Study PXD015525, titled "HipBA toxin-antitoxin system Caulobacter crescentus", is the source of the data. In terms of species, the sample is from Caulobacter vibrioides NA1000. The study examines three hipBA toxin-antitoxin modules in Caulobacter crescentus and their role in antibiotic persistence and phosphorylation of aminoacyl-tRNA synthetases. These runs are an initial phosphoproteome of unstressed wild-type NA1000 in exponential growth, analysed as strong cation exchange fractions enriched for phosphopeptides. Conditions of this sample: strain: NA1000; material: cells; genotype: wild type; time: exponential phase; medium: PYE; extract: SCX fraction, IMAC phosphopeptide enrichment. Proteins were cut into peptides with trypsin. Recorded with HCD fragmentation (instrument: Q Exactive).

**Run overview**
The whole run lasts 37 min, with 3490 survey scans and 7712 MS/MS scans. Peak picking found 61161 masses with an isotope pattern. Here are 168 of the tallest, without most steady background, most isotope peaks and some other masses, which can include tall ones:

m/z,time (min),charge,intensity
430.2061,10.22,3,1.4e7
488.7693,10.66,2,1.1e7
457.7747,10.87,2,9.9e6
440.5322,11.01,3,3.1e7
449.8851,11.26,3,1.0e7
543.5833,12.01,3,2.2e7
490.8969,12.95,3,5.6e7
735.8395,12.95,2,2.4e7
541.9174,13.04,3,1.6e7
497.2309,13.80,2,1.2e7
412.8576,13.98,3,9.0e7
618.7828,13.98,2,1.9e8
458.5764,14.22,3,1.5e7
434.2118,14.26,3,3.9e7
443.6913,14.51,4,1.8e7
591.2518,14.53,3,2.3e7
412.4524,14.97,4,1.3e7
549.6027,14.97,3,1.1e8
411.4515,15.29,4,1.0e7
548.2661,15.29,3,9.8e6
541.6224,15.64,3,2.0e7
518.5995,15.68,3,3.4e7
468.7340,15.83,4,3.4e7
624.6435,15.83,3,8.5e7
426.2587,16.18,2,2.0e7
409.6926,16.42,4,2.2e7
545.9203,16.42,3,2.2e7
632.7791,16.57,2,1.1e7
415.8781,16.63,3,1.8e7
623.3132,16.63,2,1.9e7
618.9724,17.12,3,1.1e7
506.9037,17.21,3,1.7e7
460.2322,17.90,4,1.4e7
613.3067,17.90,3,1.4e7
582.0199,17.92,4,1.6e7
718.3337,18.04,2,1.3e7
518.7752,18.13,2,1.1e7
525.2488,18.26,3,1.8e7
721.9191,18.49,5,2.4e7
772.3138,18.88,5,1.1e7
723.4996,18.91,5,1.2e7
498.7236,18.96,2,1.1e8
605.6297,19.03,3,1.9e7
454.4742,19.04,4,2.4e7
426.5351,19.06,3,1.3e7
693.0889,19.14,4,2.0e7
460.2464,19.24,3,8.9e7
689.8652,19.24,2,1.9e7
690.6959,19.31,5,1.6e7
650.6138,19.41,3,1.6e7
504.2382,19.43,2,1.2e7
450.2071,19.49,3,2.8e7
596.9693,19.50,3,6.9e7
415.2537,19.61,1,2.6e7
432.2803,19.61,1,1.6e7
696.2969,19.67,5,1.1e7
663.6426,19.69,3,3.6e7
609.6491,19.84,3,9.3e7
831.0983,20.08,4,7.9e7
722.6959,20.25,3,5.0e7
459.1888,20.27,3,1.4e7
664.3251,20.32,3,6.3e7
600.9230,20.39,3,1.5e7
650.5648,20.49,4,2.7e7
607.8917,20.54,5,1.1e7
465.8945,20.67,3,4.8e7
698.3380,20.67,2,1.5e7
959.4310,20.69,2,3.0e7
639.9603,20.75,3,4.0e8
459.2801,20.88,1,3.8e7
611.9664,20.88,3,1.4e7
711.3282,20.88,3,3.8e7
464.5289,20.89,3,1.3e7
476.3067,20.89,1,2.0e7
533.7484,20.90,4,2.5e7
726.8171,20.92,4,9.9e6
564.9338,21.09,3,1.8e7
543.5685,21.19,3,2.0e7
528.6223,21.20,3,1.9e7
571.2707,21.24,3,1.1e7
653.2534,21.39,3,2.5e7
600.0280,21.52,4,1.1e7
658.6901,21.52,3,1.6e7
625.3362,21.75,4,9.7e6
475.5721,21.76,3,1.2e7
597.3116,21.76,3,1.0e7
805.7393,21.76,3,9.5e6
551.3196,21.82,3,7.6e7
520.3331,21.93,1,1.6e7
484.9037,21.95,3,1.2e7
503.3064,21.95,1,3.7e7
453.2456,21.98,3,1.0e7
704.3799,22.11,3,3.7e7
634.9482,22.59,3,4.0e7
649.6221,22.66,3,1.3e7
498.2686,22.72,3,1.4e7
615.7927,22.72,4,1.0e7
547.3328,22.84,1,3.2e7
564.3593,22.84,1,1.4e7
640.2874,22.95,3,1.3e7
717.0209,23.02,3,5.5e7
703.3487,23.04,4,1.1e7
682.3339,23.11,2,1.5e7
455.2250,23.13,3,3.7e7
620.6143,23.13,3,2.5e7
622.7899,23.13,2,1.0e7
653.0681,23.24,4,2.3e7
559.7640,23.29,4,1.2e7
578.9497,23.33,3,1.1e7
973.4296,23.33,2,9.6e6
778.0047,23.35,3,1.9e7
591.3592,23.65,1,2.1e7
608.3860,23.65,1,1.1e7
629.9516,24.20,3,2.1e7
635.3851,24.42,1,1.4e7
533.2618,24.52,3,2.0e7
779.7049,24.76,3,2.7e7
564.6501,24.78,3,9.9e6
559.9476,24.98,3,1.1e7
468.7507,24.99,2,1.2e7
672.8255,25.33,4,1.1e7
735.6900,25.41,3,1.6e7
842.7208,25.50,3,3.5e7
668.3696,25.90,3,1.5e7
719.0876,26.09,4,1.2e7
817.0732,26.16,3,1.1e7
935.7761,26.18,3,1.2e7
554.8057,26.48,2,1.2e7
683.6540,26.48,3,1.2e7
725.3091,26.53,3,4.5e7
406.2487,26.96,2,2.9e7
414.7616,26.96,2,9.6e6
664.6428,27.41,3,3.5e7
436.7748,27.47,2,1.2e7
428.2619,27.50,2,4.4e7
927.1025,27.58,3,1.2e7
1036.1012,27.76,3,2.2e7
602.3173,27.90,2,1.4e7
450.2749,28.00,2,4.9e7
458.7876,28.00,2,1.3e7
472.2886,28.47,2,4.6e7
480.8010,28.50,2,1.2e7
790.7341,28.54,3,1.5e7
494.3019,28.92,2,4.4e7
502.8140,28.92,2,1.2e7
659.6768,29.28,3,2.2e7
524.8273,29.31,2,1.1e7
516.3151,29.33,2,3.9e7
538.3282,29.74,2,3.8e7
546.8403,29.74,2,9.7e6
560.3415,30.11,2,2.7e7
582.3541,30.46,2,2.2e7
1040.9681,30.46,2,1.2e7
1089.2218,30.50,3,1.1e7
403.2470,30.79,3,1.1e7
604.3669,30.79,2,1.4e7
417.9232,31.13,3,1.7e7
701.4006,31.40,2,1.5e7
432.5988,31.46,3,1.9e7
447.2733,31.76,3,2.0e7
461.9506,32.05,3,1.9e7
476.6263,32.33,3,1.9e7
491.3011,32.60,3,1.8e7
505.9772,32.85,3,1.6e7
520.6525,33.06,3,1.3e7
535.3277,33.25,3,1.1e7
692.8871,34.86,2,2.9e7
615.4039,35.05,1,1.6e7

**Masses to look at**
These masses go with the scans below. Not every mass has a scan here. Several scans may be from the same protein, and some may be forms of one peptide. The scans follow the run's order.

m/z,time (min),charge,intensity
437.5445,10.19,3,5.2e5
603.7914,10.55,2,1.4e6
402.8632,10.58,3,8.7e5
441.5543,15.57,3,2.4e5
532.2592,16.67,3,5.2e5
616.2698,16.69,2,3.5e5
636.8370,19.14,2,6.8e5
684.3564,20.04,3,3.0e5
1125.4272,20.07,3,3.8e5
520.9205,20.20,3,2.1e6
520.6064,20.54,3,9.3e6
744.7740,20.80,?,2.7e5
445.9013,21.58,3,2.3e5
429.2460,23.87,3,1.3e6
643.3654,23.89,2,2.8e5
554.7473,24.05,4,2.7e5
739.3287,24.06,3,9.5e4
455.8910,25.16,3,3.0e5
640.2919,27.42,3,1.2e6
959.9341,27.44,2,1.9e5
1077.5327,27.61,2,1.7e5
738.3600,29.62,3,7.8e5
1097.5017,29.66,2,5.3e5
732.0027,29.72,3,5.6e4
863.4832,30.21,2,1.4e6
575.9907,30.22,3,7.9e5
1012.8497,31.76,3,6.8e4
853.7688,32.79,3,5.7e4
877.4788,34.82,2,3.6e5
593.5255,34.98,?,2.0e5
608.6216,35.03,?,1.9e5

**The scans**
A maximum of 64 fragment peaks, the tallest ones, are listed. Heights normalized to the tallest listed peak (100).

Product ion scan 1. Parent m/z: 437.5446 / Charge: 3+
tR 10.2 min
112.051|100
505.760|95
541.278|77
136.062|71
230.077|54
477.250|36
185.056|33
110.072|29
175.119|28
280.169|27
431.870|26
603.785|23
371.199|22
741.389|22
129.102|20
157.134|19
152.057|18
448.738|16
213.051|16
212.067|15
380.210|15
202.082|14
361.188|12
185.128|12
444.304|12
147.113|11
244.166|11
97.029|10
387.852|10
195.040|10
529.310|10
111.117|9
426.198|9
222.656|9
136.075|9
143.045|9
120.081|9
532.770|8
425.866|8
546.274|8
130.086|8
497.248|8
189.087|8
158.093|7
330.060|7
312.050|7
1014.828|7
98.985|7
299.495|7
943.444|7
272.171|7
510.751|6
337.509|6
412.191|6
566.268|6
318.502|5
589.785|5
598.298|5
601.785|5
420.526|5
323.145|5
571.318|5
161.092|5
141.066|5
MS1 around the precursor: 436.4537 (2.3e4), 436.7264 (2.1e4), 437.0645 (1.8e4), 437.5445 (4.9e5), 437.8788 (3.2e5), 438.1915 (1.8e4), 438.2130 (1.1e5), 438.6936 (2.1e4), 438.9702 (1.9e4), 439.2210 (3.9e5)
Peak annotations: H immonium (110.072), y1-NH3 (158.093), y1 (175.119), a2 (202.082), b2-H2O (212.067), b2-NH3 (213.051), y3²⁺ (222.656), b2 (230.077), y4²⁺ (280.169), int AGGH (323.145), y9³⁺ (337.509), y10³⁺ (361.188), y6²⁺ (380.210), prec-NH3³⁺ (431.870), y3 (444.304), y7²⁺ (448.738), y8²⁺ (477.250), y9-NH3²⁺ (497.248), y9²⁺ (505.760), y10-NH3²⁺ (532.770), y10²⁺ (541.278), y11-NH3²⁺ (589.785), y11²⁺ (598.298)
Interpretation: DNAGGHAEDRLR
P(correct): 0.99
Protein: CBS pair-family sensor histidine kinase/receiver domain protein (CCNA_03265, A0A0H3CCV4)

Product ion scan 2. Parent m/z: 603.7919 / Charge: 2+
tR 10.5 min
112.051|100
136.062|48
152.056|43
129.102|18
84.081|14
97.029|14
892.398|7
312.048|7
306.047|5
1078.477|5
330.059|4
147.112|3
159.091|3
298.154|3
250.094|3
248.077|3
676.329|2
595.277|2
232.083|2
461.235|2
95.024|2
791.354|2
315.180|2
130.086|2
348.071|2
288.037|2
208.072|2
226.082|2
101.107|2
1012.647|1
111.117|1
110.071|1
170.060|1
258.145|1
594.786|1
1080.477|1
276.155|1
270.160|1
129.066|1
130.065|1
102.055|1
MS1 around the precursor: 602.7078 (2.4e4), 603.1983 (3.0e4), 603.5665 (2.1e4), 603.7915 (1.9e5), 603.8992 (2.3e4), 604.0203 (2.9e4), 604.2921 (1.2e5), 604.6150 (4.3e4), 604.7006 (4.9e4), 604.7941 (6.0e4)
Peak annotations: K-NH3 immonium (84.081), a1 (101.107), E immonium (102.055), y1-H2O (129.102), y1-NH3 (130.086), y1 (147.112), W immonium (159.091), y2-H2O (258.145), y2 (276.155), b2-NH3 (298.154), b2 (315.180), y4 (461.235), prec-H2O²⁺ (594.786), prec-NH3²⁺ (595.277), y6 (676.329), y7 (791.354), y8 (892.398), y9 (1078.477)
Interpretation: KWTDNTGQEK
P(correct): 0.90
Protein: Single-stranded DNA-binding protein (ssb, Q9A894)

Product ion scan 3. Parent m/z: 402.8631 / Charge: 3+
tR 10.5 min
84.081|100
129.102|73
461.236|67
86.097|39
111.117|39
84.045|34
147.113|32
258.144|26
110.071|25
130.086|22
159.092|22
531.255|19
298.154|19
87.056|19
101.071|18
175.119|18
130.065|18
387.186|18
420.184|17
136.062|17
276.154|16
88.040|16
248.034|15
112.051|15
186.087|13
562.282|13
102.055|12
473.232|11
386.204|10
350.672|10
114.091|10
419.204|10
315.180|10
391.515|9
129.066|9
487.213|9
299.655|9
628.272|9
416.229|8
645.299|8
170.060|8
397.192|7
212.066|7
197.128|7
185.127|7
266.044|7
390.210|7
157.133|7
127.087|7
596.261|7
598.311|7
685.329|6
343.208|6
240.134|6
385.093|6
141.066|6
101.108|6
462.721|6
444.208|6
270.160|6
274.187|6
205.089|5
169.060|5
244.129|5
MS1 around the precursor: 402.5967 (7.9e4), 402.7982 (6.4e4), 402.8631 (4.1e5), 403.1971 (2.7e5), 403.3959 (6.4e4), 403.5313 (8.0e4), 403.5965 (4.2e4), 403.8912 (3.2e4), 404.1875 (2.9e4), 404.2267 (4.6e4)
Same neutral mass as scan 2, at another charge and at about the same time. The peaks in common include scan 2's b2, y1, y2 and y4.
Peak annotations: E-H2O immonium (84.045), K-NH3 immonium (84.081), N immonium (87.056), D immonium (88.040), Q immonium (101.071), a1 (101.108), E immonium (102.055), y1-H2O (129.102), y1-NH3 (130.086), y1 (147.113), W immonium (159.092), y2-H2O (258.144), y2 (276.154), b2-NH3 (298.154), b2 (315.180), y3-H2O (386.204), y3-NH3 (387.186), prec-NH3³⁺ (397.192), b3 (416.229), y4-NH3 (444.208), y4 (461.236), b4 (531.255), y5 (562.282), b5-NH3 (628.272), b5 (645.299)
Interpretation: KWTDNTGQEK
P(correct): 0.99
Protein: Single-stranded DNA-binding protein (ssb, Q9A894)

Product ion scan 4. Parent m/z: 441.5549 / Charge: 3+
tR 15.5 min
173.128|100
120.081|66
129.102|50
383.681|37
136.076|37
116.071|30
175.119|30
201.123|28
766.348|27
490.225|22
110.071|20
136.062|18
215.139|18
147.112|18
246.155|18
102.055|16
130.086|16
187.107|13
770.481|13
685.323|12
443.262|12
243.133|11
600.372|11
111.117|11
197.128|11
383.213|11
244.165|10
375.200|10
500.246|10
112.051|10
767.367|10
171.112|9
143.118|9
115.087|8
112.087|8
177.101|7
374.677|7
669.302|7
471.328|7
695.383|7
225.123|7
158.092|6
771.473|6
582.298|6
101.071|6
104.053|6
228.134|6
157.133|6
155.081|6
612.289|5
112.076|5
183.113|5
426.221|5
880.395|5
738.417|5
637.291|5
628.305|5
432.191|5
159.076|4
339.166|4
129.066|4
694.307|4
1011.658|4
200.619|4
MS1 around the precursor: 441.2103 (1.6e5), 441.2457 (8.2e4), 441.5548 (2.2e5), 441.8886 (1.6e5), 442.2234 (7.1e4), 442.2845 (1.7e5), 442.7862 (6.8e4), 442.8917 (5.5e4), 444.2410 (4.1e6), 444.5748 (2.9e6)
Peak annotations: E immonium (102.055), H immonium (110.071), R-NH3 immonium (112.087), y1-NH3 (158.092), a2 (173.128), y1 (175.119), b2-H2O (183.113), b2 (201.123), y2 (246.155), y7-H2O²⁺ (374.677), y3 (383.213), y7²⁺ (383.681), y8-NH3²⁺ (432.191), y5 (612.289), y6 (669.302), y7 (766.348), y8 (880.395)
Interpretation: SLELNPGNDHAR
P(correct): 0.99
Protein: Beta-lactamase (CCNA_00611, A0A0H3C672)
Likely interfering peptide: DRVEAGGFDEAR, charge 3, m/z 441.21; its peaks: y4 (490.225), b4 (500.246), b6 (628.305), y5 (637.291), b7 (685.323), y6 (694.307)

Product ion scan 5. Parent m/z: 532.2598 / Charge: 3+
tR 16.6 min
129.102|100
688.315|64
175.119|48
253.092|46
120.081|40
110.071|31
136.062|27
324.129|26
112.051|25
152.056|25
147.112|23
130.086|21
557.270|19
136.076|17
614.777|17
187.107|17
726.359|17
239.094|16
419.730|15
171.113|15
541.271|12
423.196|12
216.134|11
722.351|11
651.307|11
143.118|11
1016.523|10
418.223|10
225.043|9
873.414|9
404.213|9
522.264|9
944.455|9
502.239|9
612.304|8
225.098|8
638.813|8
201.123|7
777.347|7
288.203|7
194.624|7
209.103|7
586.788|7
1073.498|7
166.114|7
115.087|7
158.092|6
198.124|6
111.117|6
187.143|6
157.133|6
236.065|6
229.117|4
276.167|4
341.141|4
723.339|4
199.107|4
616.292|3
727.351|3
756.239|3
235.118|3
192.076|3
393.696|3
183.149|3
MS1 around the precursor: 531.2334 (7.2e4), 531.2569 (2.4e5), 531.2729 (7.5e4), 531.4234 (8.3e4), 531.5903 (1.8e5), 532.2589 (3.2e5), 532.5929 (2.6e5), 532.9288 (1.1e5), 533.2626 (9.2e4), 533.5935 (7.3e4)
Peak annotations: H immonium (110.071), F immonium (120.081), y1-H2O (129.102), y1-NH3 (130.086), y1 (147.112), a2 (225.098), b2 (253.092), b3 (324.129), y4 (404.213), b4 (423.196), b5 (522.264), y5 (541.271), y11²⁺ (586.788), y6 (612.304), b6 (651.307), b7 (722.351), y8 (873.414), y9 (944.455), y10 (1073.498)
Interpretation: DHAVVEAFNAHAADK
P(correct): 0.99
Protein: S-adenosylmethionine-dependent methyltransferase (CCNA_00065, A0A0H3C5V4)

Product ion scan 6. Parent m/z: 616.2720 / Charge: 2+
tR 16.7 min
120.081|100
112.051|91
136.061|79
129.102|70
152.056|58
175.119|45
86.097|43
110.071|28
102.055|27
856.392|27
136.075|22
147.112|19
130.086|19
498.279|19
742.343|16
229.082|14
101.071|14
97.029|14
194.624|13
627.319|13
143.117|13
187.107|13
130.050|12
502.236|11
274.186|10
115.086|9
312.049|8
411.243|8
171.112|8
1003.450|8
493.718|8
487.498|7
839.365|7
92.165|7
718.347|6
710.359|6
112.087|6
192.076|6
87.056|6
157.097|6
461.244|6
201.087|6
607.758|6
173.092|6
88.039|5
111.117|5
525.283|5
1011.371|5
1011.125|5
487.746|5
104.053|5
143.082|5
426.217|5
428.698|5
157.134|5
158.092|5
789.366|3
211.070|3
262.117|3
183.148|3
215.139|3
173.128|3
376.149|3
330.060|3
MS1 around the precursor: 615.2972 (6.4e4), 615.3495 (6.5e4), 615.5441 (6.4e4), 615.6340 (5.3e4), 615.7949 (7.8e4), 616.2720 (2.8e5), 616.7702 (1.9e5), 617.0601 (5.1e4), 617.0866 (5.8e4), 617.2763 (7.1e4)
Peak annotations: none made
Interpretation: no reliable match

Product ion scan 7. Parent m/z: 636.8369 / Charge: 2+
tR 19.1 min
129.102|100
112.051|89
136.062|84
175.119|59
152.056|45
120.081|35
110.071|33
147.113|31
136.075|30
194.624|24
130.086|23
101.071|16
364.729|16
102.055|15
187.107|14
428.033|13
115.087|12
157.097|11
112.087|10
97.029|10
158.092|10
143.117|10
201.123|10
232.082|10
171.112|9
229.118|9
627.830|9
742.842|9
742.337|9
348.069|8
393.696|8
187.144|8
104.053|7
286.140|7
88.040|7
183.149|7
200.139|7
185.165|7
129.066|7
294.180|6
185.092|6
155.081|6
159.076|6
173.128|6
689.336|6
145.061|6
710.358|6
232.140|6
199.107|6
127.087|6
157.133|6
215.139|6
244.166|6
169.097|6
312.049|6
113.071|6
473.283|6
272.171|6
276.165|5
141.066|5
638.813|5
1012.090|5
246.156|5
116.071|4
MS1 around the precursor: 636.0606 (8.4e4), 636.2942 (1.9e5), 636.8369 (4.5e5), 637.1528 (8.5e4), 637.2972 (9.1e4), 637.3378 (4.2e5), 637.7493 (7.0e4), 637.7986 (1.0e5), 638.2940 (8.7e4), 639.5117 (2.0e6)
Peak annotations: a1 (88.040), R-NH3 immonium (112.087), y1-NH3 (158.092), y1 (175.119), a2 (201.123), b2 (229.118), b3 (286.140), y6²⁺ (364.729), y4 (473.283), prec-H2O²⁺ (627.830)
Interpretation: [+27.9949]-SLGSGDRVANLR
P(correct): 0.35
Protein: Single-stranded DNA-binding protein (ssb, Q9A894), if the peptide is right

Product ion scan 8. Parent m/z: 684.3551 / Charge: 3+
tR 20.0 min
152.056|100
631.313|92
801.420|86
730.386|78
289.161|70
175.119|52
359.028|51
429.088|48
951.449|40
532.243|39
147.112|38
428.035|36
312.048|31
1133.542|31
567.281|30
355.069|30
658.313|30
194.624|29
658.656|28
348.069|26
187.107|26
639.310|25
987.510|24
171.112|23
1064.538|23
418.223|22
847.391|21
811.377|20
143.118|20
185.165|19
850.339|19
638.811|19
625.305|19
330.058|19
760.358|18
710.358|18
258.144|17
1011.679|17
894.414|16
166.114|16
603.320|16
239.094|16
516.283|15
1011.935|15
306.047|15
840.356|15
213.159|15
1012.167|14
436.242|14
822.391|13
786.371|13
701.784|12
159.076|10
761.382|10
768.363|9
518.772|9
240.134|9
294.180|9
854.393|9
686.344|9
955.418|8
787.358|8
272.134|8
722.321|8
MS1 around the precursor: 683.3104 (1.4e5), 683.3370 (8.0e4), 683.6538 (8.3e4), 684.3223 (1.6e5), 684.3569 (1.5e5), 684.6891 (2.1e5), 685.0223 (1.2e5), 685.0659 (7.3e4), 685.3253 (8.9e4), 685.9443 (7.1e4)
Peak annotations: y1 (175.119), a2 (185.165), b2 (213.159), int GIS-H2O (240.134), int GIS (258.144), y2-NH3 (272.134), y2 (289.161), y4 (532.243), b11-H2O²⁺ (567.281), y5 (631.313), y6 (730.386), b7-H2O (761.382), y7 (801.420), b8 (894.414), b9 (951.449), y9 (987.510), b10 (1064.538), b11-H2O (1133.542)
Interpretation: IVTEHQADGISVAVVQDNR
P(correct): 0.99
Protein: Beta-lactamase (CCNA_00611, A0A0H3C672)

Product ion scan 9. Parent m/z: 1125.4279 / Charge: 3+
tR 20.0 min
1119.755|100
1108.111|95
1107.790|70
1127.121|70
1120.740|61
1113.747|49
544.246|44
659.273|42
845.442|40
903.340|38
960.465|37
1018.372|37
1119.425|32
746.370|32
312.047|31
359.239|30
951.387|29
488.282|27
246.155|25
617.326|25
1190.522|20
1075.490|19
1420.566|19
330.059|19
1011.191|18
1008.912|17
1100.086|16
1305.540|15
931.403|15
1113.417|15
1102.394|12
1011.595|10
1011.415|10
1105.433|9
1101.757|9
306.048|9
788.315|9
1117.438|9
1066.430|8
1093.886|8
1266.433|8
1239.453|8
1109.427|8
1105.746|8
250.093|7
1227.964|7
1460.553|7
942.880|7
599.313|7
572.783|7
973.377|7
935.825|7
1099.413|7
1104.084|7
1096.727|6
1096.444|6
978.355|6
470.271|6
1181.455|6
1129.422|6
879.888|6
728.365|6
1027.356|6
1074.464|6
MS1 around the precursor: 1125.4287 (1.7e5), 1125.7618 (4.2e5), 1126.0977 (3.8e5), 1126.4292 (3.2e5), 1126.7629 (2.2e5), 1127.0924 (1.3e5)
Peak annotations: none made
Interpretation: not identified

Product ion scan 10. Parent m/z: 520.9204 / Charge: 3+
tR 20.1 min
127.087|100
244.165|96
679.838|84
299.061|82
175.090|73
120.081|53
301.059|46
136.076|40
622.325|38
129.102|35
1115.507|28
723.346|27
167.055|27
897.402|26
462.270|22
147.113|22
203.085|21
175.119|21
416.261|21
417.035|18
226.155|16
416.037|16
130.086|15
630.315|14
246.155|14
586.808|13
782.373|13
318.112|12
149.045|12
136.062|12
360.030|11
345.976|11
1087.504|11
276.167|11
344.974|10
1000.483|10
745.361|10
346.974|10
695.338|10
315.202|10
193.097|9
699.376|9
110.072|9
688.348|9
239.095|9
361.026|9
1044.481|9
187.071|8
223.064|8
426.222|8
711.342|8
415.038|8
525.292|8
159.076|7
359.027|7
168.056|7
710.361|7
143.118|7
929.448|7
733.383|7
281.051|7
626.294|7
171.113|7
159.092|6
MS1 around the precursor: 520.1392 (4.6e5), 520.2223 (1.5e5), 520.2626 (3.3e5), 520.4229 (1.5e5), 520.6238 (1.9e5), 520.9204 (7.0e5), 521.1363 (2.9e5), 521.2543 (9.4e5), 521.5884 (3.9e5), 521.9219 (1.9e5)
Peak annotations: F immonium (120.081), y1-H2O (129.102), y1-NH3 (130.086), y1 (147.113), a2 (175.090), b2 (203.085), y2-H2O (226.155), y2 (244.165), y3 (315.202), b3 (318.112), y4 (462.270), y11²⁺ (586.808), y12²⁺ (622.325), y13²⁺ (679.838), y7 (733.383), y14²⁺ (745.361)
Interpretation: AMDAPRADVGDFAPK
P(correct): 0.99
Protein: Polyribonucleotide nucleotidyltransferase (pnp, B8GWZ0)

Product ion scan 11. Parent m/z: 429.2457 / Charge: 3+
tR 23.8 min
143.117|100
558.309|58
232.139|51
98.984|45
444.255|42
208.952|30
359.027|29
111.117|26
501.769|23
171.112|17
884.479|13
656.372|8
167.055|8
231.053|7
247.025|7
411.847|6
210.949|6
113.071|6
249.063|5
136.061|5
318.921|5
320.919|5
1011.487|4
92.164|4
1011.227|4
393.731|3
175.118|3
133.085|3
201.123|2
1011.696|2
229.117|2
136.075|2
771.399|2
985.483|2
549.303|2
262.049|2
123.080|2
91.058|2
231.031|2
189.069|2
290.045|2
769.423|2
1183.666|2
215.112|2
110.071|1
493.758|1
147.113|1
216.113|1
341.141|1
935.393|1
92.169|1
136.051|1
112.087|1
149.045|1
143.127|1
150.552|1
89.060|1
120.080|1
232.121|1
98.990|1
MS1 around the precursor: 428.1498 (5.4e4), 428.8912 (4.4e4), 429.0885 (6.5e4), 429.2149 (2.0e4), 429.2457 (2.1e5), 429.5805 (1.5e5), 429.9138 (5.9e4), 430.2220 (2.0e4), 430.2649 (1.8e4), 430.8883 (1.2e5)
Peak annotations: R-NH3 immonium (112.087), a2 (143.117), b2 (171.112), y1 (175.118), int LD-CO (201.123), y2-NH3 (215.112), int LD (229.117), y2 (232.139), y7²⁺ (393.731), y8²⁺ (444.255), y9²⁺ (501.769), y10-H2O²⁺ (549.303), y10²⁺ (558.309), y7-NH3 (769.423)
Interpretation: GILDTGLRIDGR
P(correct): 0.99
Protein: Polyribonucleotide nucleotidyltransferase (pnp, B8GWZ0)

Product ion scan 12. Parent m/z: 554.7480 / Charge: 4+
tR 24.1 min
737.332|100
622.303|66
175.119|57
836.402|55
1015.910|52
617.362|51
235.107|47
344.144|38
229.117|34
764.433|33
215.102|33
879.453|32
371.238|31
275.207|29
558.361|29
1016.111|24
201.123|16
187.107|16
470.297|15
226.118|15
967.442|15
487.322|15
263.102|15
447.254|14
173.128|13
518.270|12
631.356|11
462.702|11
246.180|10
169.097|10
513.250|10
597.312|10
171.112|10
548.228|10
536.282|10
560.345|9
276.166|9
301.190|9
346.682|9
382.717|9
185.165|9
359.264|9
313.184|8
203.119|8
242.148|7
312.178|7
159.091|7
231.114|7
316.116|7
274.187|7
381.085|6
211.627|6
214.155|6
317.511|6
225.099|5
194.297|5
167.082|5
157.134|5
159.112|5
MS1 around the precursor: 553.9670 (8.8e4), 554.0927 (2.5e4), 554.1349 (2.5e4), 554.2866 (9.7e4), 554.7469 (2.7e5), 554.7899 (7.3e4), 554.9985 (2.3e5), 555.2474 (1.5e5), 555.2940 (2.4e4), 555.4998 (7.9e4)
Peak annotations: y1 (175.119), a2 (187.107), b2 (215.102), y2 (312.178), y4 (622.303), y5 (737.332), y6 (836.402), y7 (967.442)
Interpretation: VDFMDRNDQQMVDFYHR
P(correct): 0.90
Protein: Alpha-glucosidase (CCNA_00838, A0A0H3C6M8)

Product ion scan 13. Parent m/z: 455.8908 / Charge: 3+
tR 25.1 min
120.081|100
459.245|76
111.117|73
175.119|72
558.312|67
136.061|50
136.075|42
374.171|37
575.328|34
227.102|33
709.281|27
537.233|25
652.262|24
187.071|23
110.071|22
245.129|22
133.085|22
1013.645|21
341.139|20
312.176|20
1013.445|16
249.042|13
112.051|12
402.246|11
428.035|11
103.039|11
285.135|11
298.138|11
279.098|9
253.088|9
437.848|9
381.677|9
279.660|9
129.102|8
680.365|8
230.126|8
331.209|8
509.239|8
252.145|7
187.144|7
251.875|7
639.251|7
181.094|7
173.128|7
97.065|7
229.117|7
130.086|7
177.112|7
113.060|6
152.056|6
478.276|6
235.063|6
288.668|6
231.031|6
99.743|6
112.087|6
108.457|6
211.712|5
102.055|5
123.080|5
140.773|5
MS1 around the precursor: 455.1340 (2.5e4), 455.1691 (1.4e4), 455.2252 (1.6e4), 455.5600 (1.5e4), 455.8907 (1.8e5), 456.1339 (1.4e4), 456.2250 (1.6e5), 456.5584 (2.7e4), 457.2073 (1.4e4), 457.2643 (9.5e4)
Peak annotations: none made
Interpretation: no reliable match

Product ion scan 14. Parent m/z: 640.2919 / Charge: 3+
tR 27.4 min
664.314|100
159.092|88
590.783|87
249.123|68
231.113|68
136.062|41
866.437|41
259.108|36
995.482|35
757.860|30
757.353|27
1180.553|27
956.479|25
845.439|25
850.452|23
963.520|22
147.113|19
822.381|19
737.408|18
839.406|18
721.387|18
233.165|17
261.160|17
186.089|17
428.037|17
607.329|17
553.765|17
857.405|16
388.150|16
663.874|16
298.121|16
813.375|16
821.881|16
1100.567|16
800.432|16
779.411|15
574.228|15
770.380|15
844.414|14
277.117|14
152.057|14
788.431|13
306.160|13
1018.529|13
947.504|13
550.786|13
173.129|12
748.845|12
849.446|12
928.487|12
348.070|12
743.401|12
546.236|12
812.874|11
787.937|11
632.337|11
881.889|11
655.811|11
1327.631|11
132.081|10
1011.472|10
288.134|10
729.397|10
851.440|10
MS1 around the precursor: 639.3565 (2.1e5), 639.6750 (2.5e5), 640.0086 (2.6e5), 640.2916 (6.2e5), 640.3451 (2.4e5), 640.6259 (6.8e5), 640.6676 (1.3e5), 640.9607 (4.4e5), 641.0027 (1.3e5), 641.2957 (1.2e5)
Peak annotations: y1 (147.113), W immonium (159.092), int GQ (186.089), a2 (249.123), b2-H2O (259.108), b2 (277.117), b3-H2O (388.150), y9-NH3²⁺ (553.765), b4-H2O (574.228), y10²⁺ (590.783), y5 (632.337), y11-NH3²⁺ (655.811), y11²⁺ (664.314), y12-NH3²⁺ (748.845), y12²⁺ (757.353), y12²⁺ M+1 (757.860), y6 (779.411), y13-H2O²⁺ (812.874), y13-NH3²⁺ (813.375), y13²⁺ (821.881), y13²⁺ M+1 (822.381), y7 (866.437), y8 (995.482), y10 (1180.553), y11 (1327.631)
Interpretation: EFEWFGQESFERAEK
P(correct): 0.99
Protein: Enantioselective peptide amidase (CCNA_02558, A0A0H3C9E2)

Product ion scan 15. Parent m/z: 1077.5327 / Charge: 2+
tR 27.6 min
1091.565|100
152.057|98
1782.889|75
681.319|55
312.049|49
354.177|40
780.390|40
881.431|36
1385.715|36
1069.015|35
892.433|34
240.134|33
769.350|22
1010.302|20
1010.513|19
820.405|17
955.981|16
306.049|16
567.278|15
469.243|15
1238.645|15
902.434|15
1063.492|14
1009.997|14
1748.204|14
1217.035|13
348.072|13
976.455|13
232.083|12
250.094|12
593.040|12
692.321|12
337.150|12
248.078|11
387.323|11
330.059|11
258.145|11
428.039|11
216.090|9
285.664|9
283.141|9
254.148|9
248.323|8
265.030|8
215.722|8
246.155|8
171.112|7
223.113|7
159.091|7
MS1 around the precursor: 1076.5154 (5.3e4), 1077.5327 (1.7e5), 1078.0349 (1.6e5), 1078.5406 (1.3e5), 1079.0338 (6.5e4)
Peak annotations: y2-H2O (258.145), int PGQ (283.141), b3-H2O (354.177), b4 (469.243), y4 (567.278), y5 (681.319), b7 (769.350), y6 (780.390), y7 (881.431), y16²⁺ (955.981), b9 (1063.492), prec-NH3²⁺ (1069.015), y9 (1091.565), y10 (1238.645), y11 (1385.715), y15 (1782.889)
Interpretation: [+27.9949]-SQKPGQDFFPLTVNYQEK
P(correct): 0.75
Next best: SQK[+27.9949]PGQDFFPLTVNYQEK, 0.05
Localization is not certain.
Protein: Polyribonucleotide nucleotidyltransferase (pnp, B8GWZ0), if the peptide is right

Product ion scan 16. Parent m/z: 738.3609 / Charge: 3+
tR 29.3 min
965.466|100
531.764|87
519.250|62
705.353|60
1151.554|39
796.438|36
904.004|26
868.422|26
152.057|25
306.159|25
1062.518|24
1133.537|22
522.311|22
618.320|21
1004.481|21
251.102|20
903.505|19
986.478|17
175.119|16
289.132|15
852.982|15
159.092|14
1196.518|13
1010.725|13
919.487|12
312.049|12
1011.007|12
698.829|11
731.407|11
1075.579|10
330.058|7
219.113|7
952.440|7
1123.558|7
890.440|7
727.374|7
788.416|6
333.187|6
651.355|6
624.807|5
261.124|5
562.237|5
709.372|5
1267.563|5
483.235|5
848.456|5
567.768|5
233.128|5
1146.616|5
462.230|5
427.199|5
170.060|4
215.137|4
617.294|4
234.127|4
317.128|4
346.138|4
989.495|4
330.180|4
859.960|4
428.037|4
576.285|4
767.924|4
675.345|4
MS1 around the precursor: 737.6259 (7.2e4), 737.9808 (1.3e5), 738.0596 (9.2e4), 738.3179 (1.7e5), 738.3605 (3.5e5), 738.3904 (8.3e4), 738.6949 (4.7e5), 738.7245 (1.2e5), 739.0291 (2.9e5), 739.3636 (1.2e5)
Peak annotations: y1 (175.119), int PY-CO (233.128), int YS (251.102), int PY (261.124), y3 (333.187), b3-H2O (346.138), y4 (462.230), y9²⁺ (483.235), y5 (519.250), y10²⁺ (531.764), int HYNF (562.237), b9-NH3²⁺ (567.768), b9²⁺ (576.285), y6 (618.320), b10²⁺ (624.807), y7 (705.353), b6-H2O (709.372), b6 (727.374), y8 (868.422), b7 (890.440), y9 (965.466), b8-H2O (986.478), b8 (1004.481), y10 (1062.518), a9 (1123.558), b9-H2O (1133.537), b9 (1151.554)
Interpretation: ESFLLHYNFPPYSVGETGR
P(correct): 0.99
Protein: Polyribonucleotide nucleotidyltransferase (pnp, B8GWZ0)

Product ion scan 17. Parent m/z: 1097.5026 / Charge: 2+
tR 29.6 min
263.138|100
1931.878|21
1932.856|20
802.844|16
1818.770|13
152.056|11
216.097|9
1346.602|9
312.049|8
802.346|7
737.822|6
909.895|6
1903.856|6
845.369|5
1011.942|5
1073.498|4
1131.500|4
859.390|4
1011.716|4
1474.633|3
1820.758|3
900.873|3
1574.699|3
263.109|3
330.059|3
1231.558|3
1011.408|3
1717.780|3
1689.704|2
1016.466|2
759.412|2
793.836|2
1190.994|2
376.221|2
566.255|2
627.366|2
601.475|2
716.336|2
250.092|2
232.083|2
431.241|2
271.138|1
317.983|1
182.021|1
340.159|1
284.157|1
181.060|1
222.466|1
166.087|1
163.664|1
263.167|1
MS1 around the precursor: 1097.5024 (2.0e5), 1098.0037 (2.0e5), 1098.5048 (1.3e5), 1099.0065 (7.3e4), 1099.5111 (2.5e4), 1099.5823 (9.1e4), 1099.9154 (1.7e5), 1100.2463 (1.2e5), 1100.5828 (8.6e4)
Peak annotations: y1 (166.087), b2 (216.097), y2 (263.138), y3 (376.221), b16²⁺ (845.369), b17-H2O²⁺ (900.873), b17²⁺ (909.895), y9-H2O (1016.466), b10 (1073.498), b12 (1231.558), b13 (1346.602), b15 (1574.699), b16 (1689.704), b17 (1818.770), a18 (1903.856), b18 (1931.878)
Interpretation: SQPSGPRESFSADLDDEIPF
P(correct): 0.90
Protein: Single-stranded DNA-binding protein (ssb, Q9A894)

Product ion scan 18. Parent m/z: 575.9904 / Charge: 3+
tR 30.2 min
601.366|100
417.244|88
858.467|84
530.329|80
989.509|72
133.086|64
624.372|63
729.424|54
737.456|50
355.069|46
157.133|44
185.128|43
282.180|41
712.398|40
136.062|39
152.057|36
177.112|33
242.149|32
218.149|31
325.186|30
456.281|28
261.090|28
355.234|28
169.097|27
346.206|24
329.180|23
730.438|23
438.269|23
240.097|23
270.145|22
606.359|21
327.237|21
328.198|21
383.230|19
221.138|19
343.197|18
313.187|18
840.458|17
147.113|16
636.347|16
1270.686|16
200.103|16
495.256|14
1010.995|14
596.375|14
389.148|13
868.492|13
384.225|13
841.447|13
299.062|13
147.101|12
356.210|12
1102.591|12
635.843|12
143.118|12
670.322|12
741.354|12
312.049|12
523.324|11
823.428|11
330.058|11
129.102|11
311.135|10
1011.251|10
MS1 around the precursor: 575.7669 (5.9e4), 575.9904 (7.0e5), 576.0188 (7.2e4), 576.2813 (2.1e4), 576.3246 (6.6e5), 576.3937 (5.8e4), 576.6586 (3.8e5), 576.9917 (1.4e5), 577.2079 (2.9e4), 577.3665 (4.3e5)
Peak annotations: y1-H2O (129.102), y1 (147.113), a2 (157.133), int PA (169.097), b2 (185.128), int QA (200.103), y2 (218.149), b3 (242.149), int ME (261.090), int TPA (270.145), int PAI (282.180), int QAL (313.187), a4 (327.237), y3-H2O (328.198), y3-NH3 (329.180), int AGIT (343.197), y3 (346.206), b4 (355.234), int ITPA (383.230), int QALA (384.225), int MEQ (389.148), y4 (417.244), b5-H2O (438.269), b5 (456.281), y9²⁺ (495.256), y5 (530.329), a7 (596.375), y6 (601.366), b7-H2O (606.359), b7 (624.372), y12²⁺ (635.843), y12²⁺ M+1 (636.347), int PAIMEQ (670.322), y7-NH3 (712.398), y7 (729.424), b8 (737.456), y8-H2O (840.458), y8-NH3 (841.447), y8 (858.467), b9 (868.492), y9 (989.509), y10 (1102.591), y12 (1270.686)
Interpretation: IAGITPAIMEQALAQAK
P(correct): 0.99
Protein: Polyribonucleotide nucleotidyltransferase (pnp, B8GWZ0)

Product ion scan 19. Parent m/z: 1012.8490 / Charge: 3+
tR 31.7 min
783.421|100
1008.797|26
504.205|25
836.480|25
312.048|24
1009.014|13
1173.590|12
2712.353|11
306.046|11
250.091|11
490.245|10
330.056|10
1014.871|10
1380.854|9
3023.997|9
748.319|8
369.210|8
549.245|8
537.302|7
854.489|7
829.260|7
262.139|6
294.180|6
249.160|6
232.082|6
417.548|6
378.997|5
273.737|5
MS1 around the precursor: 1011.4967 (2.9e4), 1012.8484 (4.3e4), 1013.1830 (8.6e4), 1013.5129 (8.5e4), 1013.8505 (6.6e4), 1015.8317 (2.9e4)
Peak annotations: y2 (262.139), int VPP (294.180), b4 (369.210), y4 (490.245), int PAGYD (504.205), b6-H2O (537.302), y7 (783.421), b9-H2O (836.480), b9 (854.489), y11 (1173.590)
Interpretation: SPIASVVTVPAGYDMIYVSGM[+15.9949]VPPVIDDK
P(correct): 0.60
Protein: Endoribonuclease L-PSP (CCNA_01143, A0A0H3C8R2), if the peptide is right

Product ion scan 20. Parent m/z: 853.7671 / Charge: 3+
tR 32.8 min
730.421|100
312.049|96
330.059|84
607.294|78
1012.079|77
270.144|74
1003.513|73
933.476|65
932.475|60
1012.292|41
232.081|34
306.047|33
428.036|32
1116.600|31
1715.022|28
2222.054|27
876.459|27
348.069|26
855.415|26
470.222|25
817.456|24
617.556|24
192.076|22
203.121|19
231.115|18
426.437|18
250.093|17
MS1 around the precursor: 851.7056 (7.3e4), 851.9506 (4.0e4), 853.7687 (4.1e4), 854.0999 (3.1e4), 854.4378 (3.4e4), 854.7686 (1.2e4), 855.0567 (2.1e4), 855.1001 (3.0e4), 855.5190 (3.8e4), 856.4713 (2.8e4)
Peak annotations: a2 (203.121), b2 (231.115), int PVGTD (470.222), y6 (730.421), y7 (817.456), y8 (932.475), y8 M+1 (933.476), y9 (1003.513), y10 (1116.600)
Interpretation: MVPVGTDPNTFVNALADSPTPIFR
P(correct): 0.90
Protein: CBS pair-family sensor histidine kinase/receiver domain protein (CCNA_03265, A0A0H3CCV4)

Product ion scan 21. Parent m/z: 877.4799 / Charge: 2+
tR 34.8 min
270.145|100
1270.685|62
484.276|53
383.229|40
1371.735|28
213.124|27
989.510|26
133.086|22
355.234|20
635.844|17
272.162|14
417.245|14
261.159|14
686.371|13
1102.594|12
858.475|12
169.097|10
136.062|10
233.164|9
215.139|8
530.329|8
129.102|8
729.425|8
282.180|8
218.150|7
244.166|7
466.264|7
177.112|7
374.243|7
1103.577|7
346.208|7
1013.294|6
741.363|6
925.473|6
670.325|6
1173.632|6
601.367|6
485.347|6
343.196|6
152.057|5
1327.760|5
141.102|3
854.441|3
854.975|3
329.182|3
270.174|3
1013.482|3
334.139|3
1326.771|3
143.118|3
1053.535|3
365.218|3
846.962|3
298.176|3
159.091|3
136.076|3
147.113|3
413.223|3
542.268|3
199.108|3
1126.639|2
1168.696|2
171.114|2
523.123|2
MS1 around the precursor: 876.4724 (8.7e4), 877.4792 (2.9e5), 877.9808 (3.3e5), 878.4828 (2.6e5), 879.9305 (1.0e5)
Compared with scan 18, this peptide measures about 28.00 Da heavier. Recurring here: that scan's y5, y6, y7, y8, y9, y10, y12 and y12²⁺. Moved by the same mass: scan 18's b2 to 213.124, b3 to 270.145, b4 to 383.229, b5 to 484.276.
Peak annotations: y1-H2O (129.102), int PA-CO (141.102), int GI-CO (143.118), y1 (147.113), int PA (169.097), int GI (171.114), int TP (199.108), b2 (213.124), int IT (215.139), y2 (218.150), b3 (270.145), int GIT (272.162), int PAI (282.180), y3-NH3 (329.182), int AGIT (343.196), y3 (346.208), a4 (355.234), b4-H2O (365.218), b4 (383.229), int PAIM (413.223), y4 (417.245), b5-H2O (466.264), b5 (484.276), y5 (530.329), int PAIME (542.268), y6 (601.367), y12²⁺ (635.844), int PAIMEQ (670.325), y13²⁺ (686.371), y7 (729.425), y8 (858.475), y9 (989.510), y10 (1102.594), y11 (1173.632), y12 (1270.685), y13 (1371.735)
Interpretation: [+27.9949]-IAGITPAIMEQALAQAK
P(correct): 0.90
Protein: Polyribonucleotide nucleotidyltransferase (pnp, B8GWZ0)

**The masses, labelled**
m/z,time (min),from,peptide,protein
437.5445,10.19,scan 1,DNAGGHAEDRLR,CBS pair-family sensor histidine kinase/receiver domain protein (A0A0H3CCV4)
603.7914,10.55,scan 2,KWTDNTGQEK,ssb
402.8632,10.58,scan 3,KWTDNTGQEK,ssb
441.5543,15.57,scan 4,SLELNPGNDHAR,Beta-lactamase (A0A0H3C672)
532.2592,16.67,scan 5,DHAVVEAFNAHAADK,S-adenosylmethionine-dependent methyltransferase (A0A0H3C5V4)
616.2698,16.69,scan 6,unlabelled,-
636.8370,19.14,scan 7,[+27.9949]-SLGSGDRVANLR (only a guess),"ssb, if the peptide is right"
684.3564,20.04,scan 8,IVTEHQADGISVAVVQDNR,Beta-lactamase (A0A0H3C672)
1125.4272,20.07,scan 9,unlabelled,-
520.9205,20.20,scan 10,AMDAPRADVGDFAPK,pnp
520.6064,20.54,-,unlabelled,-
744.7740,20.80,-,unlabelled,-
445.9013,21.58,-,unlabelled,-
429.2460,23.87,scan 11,GILDTGLRIDGR,pnp
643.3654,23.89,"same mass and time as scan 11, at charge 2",GILDTGLRIDGR,pnp
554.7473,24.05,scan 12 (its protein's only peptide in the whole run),VDFMDRNDQQMVDFYHR,Alpha-glucosidase (A0A0H3C6M8) (rests on one peptide)
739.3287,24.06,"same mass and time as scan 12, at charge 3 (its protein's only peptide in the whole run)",VDFMDRNDQQMVDFYHR,Alpha-glucosidase (A0A0H3C6M8) (rests on one peptide)
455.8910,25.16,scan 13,unlabelled,-
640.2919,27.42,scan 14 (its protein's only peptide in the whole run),EFEWFGQESFERAEK,Enantioselective peptide amidase (A0A0H3C9E2) (rests on one peptide)
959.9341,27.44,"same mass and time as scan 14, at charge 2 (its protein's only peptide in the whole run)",EFEWFGQESFERAEK,Enantioselective peptide amidase (A0A0H3C9E2) (rests on one peptide)
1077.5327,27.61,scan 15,[+27.9949]-SQKPGQDFFPLTVNYQEK (uncertain),"pnp, if the peptide is right"
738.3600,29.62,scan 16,ESFLLHYNFPPYSVGETGR,pnp
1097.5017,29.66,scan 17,SQPSGPRESFSADLDDEIPF,ssb
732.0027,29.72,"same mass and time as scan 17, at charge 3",SQPSGPRESFSADLDDEIPF,ssb
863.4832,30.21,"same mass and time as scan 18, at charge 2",IAGITPAIMEQALAQAK,pnp
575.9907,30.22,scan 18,IAGITPAIMEQALAQAK,pnp
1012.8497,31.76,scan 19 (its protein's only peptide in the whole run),SPIASVVTVPAGYDMIYVSGM[+15.9949]VPPVIDDK (uncertain),"Endoribonuclease L-PSP (A0A0H3C8R2), if the peptide is right (rests on one peptide)"
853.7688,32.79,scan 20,MVPVGTDPNTFVNALADSPTPIFR,CBS pair-family sensor histidine kinase/receiver domain protein (A0A0H3CCV4)
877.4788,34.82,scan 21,[+27.9949]-IAGITPAIMEQALAQAK,pnp
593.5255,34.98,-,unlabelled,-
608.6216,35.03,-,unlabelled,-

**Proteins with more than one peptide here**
- Scans 1 and 20: 2 peptides of CBS pair-family sensor histidine kinase/receiver domain protein (CCNA_03265, A0A0H3CCV4). These scans cover residues 79-102 and 293-304 of its 510 residues.
- Scans 2, 3 and 17: 2 peptides of Single-stranded DNA-binding protein (ssb, Q9A894). These scans cover residues 88-97 and 148-167 of its 167 residues. Scan 7 may belong here too.
- Scans 4 and 8: 2 peptides of Beta-lactamase (CCNA_00611, A0A0H3C672). These scans cover residues 45-63 and 470-481 of its 490 residues.
- Scans 10, 11, 16, 18 and 21: 4 peptides of Polyribonucleotide nucleotidyltransferase (pnp, B8GWZ0). These scans cover residues 310-321, 376-394, 513-529 and 542-556 of its 712 residues. Scan 15 may belong here too.